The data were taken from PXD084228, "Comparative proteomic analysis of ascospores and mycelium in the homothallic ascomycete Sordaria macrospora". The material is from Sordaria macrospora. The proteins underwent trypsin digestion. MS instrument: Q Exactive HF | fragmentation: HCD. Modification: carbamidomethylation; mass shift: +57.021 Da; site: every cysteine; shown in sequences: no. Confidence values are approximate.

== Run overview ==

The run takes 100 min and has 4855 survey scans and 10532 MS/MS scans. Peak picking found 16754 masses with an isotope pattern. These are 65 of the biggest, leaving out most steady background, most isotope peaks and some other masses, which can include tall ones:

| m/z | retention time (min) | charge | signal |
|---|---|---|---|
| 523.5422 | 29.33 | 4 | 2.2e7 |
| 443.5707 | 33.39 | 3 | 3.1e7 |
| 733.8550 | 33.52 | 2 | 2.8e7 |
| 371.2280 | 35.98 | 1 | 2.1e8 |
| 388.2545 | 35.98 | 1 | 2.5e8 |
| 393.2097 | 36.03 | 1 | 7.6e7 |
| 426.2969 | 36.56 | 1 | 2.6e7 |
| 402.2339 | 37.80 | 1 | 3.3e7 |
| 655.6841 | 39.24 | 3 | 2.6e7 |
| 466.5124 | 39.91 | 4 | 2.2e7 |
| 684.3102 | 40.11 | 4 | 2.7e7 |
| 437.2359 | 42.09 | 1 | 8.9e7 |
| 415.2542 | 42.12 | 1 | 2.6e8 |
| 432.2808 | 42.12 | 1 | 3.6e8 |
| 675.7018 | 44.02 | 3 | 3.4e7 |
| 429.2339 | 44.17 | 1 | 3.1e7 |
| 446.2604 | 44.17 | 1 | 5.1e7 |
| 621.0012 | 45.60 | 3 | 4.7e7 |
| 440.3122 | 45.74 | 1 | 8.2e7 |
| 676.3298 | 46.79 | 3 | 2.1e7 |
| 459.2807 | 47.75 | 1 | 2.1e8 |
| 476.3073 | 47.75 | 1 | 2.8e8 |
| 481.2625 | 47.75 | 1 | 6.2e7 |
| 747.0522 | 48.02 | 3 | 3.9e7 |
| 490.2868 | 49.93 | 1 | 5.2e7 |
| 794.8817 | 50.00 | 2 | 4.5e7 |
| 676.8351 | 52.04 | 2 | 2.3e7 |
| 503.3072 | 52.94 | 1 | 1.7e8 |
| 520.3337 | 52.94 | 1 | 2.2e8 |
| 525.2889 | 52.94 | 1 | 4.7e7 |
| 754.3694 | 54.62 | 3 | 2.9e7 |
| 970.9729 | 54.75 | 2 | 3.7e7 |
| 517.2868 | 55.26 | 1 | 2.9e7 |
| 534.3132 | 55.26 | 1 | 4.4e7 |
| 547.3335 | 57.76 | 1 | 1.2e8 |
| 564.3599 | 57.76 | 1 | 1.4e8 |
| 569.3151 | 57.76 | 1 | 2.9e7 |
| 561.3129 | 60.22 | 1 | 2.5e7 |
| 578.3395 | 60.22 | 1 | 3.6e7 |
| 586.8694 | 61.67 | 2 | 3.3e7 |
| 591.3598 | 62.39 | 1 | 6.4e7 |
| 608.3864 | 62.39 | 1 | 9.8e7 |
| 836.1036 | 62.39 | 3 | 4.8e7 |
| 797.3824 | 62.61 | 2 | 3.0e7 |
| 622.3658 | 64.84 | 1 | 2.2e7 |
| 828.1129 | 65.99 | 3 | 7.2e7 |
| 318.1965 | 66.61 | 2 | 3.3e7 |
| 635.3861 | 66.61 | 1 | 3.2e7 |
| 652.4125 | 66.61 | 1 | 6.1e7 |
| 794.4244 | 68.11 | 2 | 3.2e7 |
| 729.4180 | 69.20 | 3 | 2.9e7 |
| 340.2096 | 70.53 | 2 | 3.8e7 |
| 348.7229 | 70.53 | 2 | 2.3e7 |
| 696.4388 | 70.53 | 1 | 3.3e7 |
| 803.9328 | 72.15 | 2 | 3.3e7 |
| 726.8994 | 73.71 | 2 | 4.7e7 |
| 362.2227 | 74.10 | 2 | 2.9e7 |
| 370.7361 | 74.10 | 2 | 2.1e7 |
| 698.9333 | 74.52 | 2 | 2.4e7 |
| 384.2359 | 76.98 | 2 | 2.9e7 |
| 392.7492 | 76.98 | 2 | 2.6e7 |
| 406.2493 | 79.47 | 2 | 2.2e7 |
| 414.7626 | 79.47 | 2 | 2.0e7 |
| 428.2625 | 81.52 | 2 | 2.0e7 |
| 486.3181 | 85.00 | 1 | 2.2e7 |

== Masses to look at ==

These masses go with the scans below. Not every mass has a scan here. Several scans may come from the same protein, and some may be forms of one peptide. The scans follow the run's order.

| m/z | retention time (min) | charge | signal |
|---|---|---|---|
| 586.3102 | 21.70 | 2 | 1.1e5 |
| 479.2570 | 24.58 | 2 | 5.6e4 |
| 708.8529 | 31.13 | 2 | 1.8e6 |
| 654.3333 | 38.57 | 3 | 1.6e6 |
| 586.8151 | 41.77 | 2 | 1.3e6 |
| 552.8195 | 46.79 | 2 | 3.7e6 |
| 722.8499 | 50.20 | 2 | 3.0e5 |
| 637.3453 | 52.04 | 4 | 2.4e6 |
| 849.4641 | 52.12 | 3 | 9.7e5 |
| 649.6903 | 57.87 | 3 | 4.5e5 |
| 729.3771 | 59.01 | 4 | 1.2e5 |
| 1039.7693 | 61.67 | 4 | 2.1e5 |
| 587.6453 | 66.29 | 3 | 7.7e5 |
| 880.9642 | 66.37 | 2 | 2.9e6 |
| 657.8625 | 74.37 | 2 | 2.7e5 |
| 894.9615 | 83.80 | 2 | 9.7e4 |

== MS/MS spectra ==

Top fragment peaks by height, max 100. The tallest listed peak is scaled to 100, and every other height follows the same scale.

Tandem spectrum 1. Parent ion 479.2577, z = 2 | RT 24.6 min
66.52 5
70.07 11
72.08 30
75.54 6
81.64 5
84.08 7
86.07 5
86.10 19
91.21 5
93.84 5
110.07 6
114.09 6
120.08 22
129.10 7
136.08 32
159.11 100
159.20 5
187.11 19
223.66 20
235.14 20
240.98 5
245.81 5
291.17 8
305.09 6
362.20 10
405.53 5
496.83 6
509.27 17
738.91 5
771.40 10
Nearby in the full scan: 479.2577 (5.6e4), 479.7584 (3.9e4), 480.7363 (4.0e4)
Peak identities: {"291.17": "y3", "362.20": "y4", "509.27": "y5", "187.11": "b2", "129.10": "y1-18", "159.11": "a2", "72.08": "imm(V)", "84.08": "imm(K-17)", "120.08": "imm(F)", "136.08": "imm(Y)"}
Peptide: SVYVFAGSK
Confidence: 0.99
Source protein: Alanine--tRNA ligase (ALA1, A0A8S8ZG11)

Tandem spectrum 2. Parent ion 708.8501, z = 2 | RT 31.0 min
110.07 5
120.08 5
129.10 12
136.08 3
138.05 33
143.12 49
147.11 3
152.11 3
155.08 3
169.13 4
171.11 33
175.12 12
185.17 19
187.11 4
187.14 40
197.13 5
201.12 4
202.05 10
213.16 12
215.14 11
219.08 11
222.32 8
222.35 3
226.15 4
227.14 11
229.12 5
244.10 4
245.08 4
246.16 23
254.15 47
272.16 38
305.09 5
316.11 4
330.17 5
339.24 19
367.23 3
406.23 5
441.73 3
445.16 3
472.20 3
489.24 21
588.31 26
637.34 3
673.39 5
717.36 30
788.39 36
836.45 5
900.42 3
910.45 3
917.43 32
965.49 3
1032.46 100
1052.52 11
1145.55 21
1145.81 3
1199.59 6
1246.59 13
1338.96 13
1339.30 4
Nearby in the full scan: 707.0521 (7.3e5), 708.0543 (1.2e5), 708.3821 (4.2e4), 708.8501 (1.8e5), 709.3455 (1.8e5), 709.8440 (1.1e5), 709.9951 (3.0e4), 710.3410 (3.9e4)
Peak identities: {"175.12": "y1", "246.16": "y2", "489.24": "y4", "588.31": "y5", "717.36": "y6", "788.39": "y7", "917.43": "y8", "1032.46": "y9", "1145.55": "y10", "1246.59": "y11", "171.11": "b2", "272.16": "b3", "254.15": "b3-18", "367.23": "b4-18", "910.45": "b9-18", "143.12": "a2", "187.14": "internal-LT-28", "197.13": "internal-LT-18", "201.12": "internal-ID-28", "215.14": "internal-LT", "229.12": "internal-ID", "244.10": "internal-NE", "245.08": "internal-DE", "330.17": "internal-TID", "445.16": "internal-DEAE", "472.20": "internal-EVNE"}
Peptide: GLTIDEAEVNEAR
Confidence: 0.99
Source protein: Alanine--tRNA ligase (ALA1, A0A8S8ZG11)

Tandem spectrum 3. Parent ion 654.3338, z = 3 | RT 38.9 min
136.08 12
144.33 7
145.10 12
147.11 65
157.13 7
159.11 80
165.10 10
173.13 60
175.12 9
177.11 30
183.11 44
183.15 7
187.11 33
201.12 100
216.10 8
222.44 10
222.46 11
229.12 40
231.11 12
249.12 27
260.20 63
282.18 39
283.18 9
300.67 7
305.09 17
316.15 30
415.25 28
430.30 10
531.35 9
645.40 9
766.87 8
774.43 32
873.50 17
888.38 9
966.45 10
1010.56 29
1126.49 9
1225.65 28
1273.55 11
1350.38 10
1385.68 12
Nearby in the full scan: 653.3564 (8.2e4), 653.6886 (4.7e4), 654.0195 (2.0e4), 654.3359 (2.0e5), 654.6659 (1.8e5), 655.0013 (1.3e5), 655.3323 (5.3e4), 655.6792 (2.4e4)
Peak identities: {"147.11": "y1", "260.20": "y2", "430.30": "y4", "531.35": "y5", "645.40": "y6", "774.43": "y7", "873.50": "y8", "1010.56": "y9", "1225.65": "y12", "1385.68": "y13", "766.87": "y14^2", "201.12": "b2", "183.11": "b2-18", "282.18": "b3-18", "173.13": "a2", "159.11": "internal-SV-28", "187.11": "internal-SV", "216.10": "internal-NT", "229.12": "internal-VE", "316.15": "internal-SVE"}
Peptide: ISVEFCGGTHVENTGLIK
Confidence: 0.99
Source protein: Alanine--tRNA ligase (ALA1, A0A8S8ZG11)

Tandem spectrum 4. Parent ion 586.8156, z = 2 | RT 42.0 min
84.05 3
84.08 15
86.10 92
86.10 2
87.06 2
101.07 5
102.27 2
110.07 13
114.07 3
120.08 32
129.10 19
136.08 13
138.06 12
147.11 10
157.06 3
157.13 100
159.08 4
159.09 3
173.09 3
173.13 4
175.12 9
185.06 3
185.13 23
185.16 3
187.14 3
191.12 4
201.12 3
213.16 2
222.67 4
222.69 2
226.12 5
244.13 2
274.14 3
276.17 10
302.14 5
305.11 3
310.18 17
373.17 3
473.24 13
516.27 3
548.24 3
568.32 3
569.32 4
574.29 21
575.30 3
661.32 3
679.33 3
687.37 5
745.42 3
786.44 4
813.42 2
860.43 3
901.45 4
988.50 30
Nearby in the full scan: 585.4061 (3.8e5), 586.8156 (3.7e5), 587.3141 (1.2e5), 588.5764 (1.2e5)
Peak identities: {"147.11": "y1", "310.18": "y2", "473.24": "y3", "574.29": "y4", "687.37": "y5", "786.44": "y6", "988.50": "y8", "185.13": "b2", "129.10": "y1-18", "157.13": "a2", "173.13": "internal-IS-28", "185.16": "internal-VI-28", "201.12": "internal-IS", "213.16": "internal-VI", "302.14": "internal-SDV", "84.08": "imm(K-17)", "86.10": "imm(L/I)", "136.08": "imm(Y)"}
Peptide: AISDVITYYK
Confidence: 0.99
Source protein: Alanine--tRNA ligase (ALA1, A0A8S8ZG11)

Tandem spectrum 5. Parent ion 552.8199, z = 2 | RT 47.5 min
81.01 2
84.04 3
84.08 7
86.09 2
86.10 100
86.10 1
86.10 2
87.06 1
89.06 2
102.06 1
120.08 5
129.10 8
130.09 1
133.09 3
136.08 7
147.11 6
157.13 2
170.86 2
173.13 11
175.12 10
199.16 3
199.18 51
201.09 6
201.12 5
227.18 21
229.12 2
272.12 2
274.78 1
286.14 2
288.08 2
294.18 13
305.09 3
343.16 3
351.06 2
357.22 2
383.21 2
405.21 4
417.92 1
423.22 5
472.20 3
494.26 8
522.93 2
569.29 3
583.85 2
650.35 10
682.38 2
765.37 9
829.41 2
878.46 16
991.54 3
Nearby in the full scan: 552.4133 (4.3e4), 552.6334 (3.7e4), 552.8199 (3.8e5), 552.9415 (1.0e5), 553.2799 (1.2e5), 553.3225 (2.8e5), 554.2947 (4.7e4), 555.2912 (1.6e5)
Peak identities: {"147.11": "y1", "294.18": "y2", "423.22": "y3", "494.26": "y4", "650.35": "y6", "878.46": "y8", "991.54": "y9", "227.18": "b2", "129.10": "y1-18", "130.09": "y1-17", "405.21": "y3-18", "199.18": "a2", "201.09": "internal-AE", "201.12": "internal-ID-28", "229.12": "internal-ID", "272.12": "internal-DGV", "286.14": "internal-IDG", "343.16": "internal-DGVA", "84.04": "imm(E-18)", "84.08": "imm(K-17)", "86.10": "imm(L/I)", "102.06": "imm(E)", "120.08": "imm(F)"}
Peptide: IIIDGVAEFK
Confidence: 0.99
Source protein: Alanine--tRNA ligase (ALA1, A0A8S8ZG11)

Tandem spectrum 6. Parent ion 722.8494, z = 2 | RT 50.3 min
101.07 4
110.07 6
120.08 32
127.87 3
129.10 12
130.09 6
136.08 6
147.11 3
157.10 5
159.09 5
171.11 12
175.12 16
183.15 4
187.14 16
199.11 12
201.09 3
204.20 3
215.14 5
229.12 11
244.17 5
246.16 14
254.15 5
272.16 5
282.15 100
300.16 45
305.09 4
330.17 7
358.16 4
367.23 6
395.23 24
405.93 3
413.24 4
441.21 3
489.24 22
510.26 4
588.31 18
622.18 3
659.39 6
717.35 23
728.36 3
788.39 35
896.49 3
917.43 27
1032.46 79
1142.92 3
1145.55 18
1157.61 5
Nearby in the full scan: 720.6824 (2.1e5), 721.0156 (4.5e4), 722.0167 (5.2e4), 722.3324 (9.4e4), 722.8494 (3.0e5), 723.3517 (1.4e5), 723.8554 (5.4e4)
Against scan 2, this peptide measures about 28.00 Da heavier. The peaks in common include scan 2's y2, y4, y5, y6, y7, y8, y9 and y10. Shifted by that mass: that scan's b2 to 199.11, b3 to 300.16.
Peak identities: {"175.12": "y1", "246.16": "y2", "489.24": "y4", "588.31": "y5", "717.35": "y6", "788.39": "y7", "917.43": "y8", "1032.46": "y9", "1145.55": "y10", "199.11": "b2", "300.16": "b3", "413.24": "b4", "282.15": "b3-18", "395.23": "b4-18", "510.26": "b5-18", "171.11": "a2", "272.16": "a3", "187.14": "internal-LT-28", "201.09": "internal-EA", "215.14": "internal-LT", "229.12": "internal-ID", "330.17": "internal-TID", "358.16": "internal-IDE"}
Peptide: [Formyl]-GLTIDEAEVNEAR
Confidence: 0.85
Source protein: Alanine--tRNA ligase (ALA1, A0A8S8ZG11)

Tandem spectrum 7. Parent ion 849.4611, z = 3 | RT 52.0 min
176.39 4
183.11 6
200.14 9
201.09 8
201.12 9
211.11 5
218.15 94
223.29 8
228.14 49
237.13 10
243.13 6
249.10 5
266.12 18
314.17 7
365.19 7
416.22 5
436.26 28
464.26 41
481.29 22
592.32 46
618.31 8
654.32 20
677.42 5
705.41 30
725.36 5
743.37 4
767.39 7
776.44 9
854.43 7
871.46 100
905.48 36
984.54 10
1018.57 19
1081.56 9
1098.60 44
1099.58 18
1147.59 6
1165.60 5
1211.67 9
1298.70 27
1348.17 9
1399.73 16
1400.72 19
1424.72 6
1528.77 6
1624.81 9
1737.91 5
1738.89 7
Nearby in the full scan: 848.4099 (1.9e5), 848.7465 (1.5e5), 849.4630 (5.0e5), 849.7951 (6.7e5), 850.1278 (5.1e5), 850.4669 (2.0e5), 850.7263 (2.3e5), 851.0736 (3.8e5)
Peak identities: {"218.15": "y2", "618.31": "y6", "871.46": "y8", "984.54": "y9", "1098.60": "y10", "1211.67": "y11", "1298.70": "y12", "1399.73": "y13", "228.14": "b2", "464.26": "b4", "592.32": "b5", "705.41": "b6", "776.44": "b7", "905.48": "b8", "1018.57": "b9", "1147.59": "b10", "201.12": "y2-17", "854.43": "y8-17", "1081.56": "y10-17", "211.11": "b2-17", "200.14": "a2", "436.26": "a4", "201.09": "internal-AE", "237.13": "internal-VH", "243.13": "internal-EL", "266.12": "internal-HQ", "314.17": "internal-IAE", "365.19": "internal-VHQ", "416.22": "internal-TSLN", "481.29": "internal-NIPR", "654.32": "internal-PRPTSD"}
Peptide: LNVHQIAELETSLNIPRPTSDAK
Confidence: 0.99
Source protein: Alanine--tRNA ligase (ALA1, A0A8S8ZG11)

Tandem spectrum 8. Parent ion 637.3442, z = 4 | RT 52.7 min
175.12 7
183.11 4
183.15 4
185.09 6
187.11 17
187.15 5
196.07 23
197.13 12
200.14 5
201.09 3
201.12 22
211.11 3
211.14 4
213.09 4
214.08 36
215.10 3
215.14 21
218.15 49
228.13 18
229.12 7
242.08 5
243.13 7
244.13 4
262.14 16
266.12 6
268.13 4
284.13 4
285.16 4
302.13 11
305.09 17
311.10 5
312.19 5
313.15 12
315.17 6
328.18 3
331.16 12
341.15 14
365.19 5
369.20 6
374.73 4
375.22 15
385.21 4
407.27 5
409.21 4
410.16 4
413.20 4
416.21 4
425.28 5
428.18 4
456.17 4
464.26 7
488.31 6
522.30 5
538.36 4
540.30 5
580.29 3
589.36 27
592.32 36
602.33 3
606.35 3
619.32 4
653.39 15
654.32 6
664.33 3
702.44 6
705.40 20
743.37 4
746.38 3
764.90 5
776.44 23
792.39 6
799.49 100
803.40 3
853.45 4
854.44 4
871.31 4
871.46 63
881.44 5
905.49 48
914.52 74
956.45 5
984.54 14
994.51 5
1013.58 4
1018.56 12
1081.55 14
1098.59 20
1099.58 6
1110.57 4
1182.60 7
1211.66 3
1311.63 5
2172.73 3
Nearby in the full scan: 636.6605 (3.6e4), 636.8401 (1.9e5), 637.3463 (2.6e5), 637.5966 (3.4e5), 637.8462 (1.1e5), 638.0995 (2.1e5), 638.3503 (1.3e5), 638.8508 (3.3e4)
Same neutral mass as scan 7, at another charge. Shared peaks include scan 7's b7, b8, b9, y2, y8, y9, y10 and y11.
Peak identities: {"218.15": "y2", "871.46": "y8", "984.54": "y9", "1098.59": "y10", "1211.66": "y11", "606.35": "y11^2", "764.90": "y14^2", "1110.57": "y20^2", "228.13": "b2", "464.26": "b4", "592.32": "b5", "705.40": "b6", "776.44": "b7", "905.49": "b8", "1018.56": "b9", "1013.58": "b18^2", "201.12": "y2-17", "315.17": "y3-18", "853.45": "y8-18", "854.44": "y8-17", "1081.55": "y10-17", "211.11": "b2-17", "200.14": "a2", "365.19": "internal-VHQ", "416.21": "internal-TSLN", "654.32": "internal-PRPTSD"}
Peptide: LNVHQIAELETSLNIPRPTSDAK
Confidence: 0.99
Source protein: Alanine--tRNA ligase (ALA1, A0A8S8ZG11)

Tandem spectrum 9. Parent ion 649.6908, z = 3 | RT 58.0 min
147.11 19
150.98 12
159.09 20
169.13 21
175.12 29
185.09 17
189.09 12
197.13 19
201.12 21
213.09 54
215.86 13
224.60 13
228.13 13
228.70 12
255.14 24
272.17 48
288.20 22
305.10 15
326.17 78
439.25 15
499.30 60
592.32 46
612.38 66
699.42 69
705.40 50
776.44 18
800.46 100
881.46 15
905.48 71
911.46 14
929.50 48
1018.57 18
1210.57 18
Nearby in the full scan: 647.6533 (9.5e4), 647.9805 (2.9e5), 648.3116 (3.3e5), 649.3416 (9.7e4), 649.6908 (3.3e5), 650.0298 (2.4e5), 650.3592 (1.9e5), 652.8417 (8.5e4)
Relative to scan 8, the neutral mass is about 599.30 Da lighter. Shared peaks include scan 8's b2, b5, b6, b7, b8 and b9. Moved by the same mass: that scan's y8 to 272.17 (y2 here), y10 to 499.30 (y4 here).
Peak identities: {"175.12": "y1", "272.17": "y2", "499.30": "y4", "612.38": "y5", "699.42": "y6", "800.46": "y7", "929.50": "y8", "228.13": "b2", "592.32": "b5", "705.40": "b6", "776.44": "b7", "905.48": "b8", "1018.57": "b9", "255.14": "y2-17", "189.09": "internal-TS", "201.12": "internal-SL"}
Peptide: LNVHQIAELETSLNIPR
Confidence: 0.99
Source protein: Alanine--tRNA ligase (ALA1, A0A8S8ZG11)

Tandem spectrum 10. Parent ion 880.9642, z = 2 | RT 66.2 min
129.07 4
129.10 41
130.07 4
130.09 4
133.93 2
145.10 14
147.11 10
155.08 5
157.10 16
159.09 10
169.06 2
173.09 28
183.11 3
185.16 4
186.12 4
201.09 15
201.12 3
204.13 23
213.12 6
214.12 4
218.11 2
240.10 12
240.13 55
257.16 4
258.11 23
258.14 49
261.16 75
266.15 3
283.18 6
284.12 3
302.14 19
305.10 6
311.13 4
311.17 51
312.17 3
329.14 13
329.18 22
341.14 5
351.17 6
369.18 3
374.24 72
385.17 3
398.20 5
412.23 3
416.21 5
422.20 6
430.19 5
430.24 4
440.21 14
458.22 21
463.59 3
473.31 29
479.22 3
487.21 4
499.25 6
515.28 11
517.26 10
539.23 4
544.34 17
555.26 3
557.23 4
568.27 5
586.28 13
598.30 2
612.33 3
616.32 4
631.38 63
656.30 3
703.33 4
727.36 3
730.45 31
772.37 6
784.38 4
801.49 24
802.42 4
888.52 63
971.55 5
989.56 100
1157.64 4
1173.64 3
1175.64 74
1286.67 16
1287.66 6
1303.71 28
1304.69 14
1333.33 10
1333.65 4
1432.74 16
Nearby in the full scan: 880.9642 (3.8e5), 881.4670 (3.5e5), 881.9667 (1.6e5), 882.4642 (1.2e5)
Peak identities: {"147.11": "y1", "204.13": "y2", "261.16": "y3", "374.24": "y4", "473.31": "y5", "544.34": "y6", "631.38": "y7", "730.45": "y8", "801.49": "y9", "888.52": "y10", "989.56": "y11", "1175.64": "y12", "1303.71": "y13", "1432.74": "y14", "157.10": "b2", "258.14": "b3", "329.18": "b4", "458.22": "b5", "586.28": "b6", "772.37": "b7", "130.09": "y1-17", "186.12": "y2-18", "971.55": "y11-18", "1157.64": "y12-18", "1286.67": "y13-17", "240.13": "b3-18", "311.17": "b4-18", "440.21": "b5-18", "568.27": "b6-18", "129.10": "a2", "145.10": "internal-TA-28", "155.08": "internal-TA-18", "173.09": "internal-TA", "183.11": "internal-VT-18", "201.09": "internal-AE", "201.12": "internal-VT", "240.10": "internal-EQ-18", "258.11": "internal-EQ", "284.12": "internal-TAE-18", "302.14": "internal-TAE", "311.13": "internal-AEQ-18", "329.14": "internal-AEQ", "159.09": "imm(W)"}
Peptide: GVTAEQWTSAVSAVIGGK
Confidence: 0.99
Source protein: Alanine--tRNA ligase (ALA1, A0A8S8ZG11)

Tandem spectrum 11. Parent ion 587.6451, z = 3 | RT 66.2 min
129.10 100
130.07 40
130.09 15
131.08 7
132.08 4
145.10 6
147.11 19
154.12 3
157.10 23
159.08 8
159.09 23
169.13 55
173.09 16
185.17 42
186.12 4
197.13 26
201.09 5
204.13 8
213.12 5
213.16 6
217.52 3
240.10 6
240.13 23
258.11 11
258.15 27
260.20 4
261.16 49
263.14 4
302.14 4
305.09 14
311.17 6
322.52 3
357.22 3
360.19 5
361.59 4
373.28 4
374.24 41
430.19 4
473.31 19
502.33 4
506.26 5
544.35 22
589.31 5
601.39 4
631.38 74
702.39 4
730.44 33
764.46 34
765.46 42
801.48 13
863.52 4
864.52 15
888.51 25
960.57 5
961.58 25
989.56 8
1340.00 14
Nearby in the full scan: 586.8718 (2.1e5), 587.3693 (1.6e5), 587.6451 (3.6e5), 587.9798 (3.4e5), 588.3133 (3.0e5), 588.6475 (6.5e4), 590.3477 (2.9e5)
Same neutral mass as scan 10, at another charge and at about the same time. Shared peaks include scan 10's y4, y5, y6, y7, y8, y9, y10 and y11.
Peak identities: {"147.11": "y1", "204.13": "y2", "261.16": "y3", "131.08": "y3^2", "374.24": "y4", "473.31": "y5", "544.35": "y6", "631.38": "y7", "730.44": "y8", "801.48": "y9", "888.51": "y10", "989.56": "y11", "157.10": "b2", "258.15": "b3", "130.09": "y1-17", "186.12": "y2-18", "357.22": "y4-17", "240.13": "b3-18", "311.17": "b4-18", "129.10": "a2", "145.10": "internal-TA-28", "159.08": "internal-SA", "173.09": "internal-TA", "185.17": "internal-VI-28", "201.09": "internal-AE", "213.16": "internal-VI", "302.14": "internal-TAE", "430.19": "internal-TAEQ", "159.09": "imm(W)"}
Peptide: GVTAEQWTSAVSAVIGGK
Confidence: 0.99
Source protein: Alanine--tRNA ligase (ALA1, A0A8S8ZG11)

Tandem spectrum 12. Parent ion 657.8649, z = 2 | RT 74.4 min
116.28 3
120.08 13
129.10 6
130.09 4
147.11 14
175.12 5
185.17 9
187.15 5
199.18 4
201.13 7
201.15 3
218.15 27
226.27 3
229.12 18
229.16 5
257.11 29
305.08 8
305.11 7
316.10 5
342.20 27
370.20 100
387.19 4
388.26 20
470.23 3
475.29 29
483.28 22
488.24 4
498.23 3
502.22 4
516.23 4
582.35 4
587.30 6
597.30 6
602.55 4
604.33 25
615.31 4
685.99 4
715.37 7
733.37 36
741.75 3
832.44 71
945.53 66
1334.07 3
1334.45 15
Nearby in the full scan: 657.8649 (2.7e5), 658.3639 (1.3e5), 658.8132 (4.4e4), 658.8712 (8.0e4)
Peak identities: {"147.11": "y1", "218.15": "y2", "388.26": "y4", "475.29": "y5", "604.33": "y6", "733.37": "y7", "832.44": "y8", "945.53": "y9", "257.11": "b2", "370.20": "b3", "483.28": "b4", "582.35": "b5", "129.10": "y1-18", "130.09": "y1-17", "201.13": "y2-17", "587.30": "y6-17", "715.37": "y7-18", "229.12": "a2", "342.20": "a3"}
Peptide: [Formyl]-DLIIVEESGIAK
Confidence: 0.85
Source protein: Alanine--tRNA ligase (ALA1, A0A8S8ZG11)

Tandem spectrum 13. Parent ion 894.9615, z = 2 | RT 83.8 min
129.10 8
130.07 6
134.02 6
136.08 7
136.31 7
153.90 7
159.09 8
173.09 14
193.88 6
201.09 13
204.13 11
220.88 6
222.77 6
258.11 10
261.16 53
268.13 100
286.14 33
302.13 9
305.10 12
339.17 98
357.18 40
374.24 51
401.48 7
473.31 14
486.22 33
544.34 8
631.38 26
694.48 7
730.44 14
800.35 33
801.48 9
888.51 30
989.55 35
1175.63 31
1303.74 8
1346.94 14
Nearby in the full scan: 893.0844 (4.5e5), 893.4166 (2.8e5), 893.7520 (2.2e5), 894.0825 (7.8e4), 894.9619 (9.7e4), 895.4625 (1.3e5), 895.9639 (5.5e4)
Relative to scan 10, this peptide measures about 27.99 Da heavier. The peaks in common include that scan's y5, y6, y7, y8, y9, y10, y11 and y12. Moved by the same mass: scan 10's b3 to 286.14, b4 to 357.18, b5 to 486.22, b7 to 800.35.
Peak identities: {"204.13": "y2", "261.16": "y3", "374.24": "y4", "473.31": "y5", "544.34": "y6", "631.38": "y7", "730.44": "y8", "801.48": "y9", "888.51": "y10", "989.55": "y11", "1175.63": "y12", "286.14": "b3", "357.18": "b4", "486.22": "b5", "800.35": "b7", "129.10": "y1-18", "268.13": "b3-18", "339.17": "b4-18", "173.09": "internal-TA", "201.09": "internal-AE", "258.11": "internal-EQ", "302.13": "internal-TAE", "159.09": "imm(W)"}
Peptide: [Formyl]-GVTAEQWTSAVSAVIGGK
Confidence: 0.90
Source protein: Alanine--tRNA ligase (ALA1, A0A8S8ZG11)

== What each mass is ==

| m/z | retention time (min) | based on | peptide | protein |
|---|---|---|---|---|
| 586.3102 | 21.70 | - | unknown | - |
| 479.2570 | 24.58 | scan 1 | SVYVFAGSK | ALA1 |
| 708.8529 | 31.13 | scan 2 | GLTIDEAEVNEAR | ALA1 |
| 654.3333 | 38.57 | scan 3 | ISVEFCGGTHVENTGLIK | ALA1 |
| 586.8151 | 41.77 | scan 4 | AISDVITYYK | ALA1 |
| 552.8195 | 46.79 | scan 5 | IIIDGVAEFK | ALA1 |
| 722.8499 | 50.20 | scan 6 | [Formyl]-GLTIDEAEVNEAR | ALA1 |
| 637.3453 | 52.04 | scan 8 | LNVHQIAELETSLNIPRPTSDAK | ALA1 |
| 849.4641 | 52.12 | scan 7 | LNVHQIAELETSLNIPRPTSDAK | ALA1 |
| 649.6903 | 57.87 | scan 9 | LNVHQIAELETSLNIPR | ALA1 |
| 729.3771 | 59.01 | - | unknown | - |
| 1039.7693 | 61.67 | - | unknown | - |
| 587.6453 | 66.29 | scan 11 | GVTAEQWTSAVSAVIGGK | ALA1 |
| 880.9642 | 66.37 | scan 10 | GVTAEQWTSAVSAVIGGK | ALA1 |
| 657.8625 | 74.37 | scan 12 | [Formyl]-DLIIVEESGIAK | ALA1 |
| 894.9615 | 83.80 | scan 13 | [Formyl]-GVTAEQWTSAVSAVIGGK | ALA1 |

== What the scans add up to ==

- Scans 1, 2, 3, 4, 5, 6, 7, 8, 9, 10, 11, 12 and 13: 9 peptides of Alanine--tRNA ligase (ALA1, A0A8S8ZG11). These scans cover residues 580-592, 612-634, 689-698, 856-885, 1005-1014, 1021-1029 and 1047-1064 of its 1102 residues.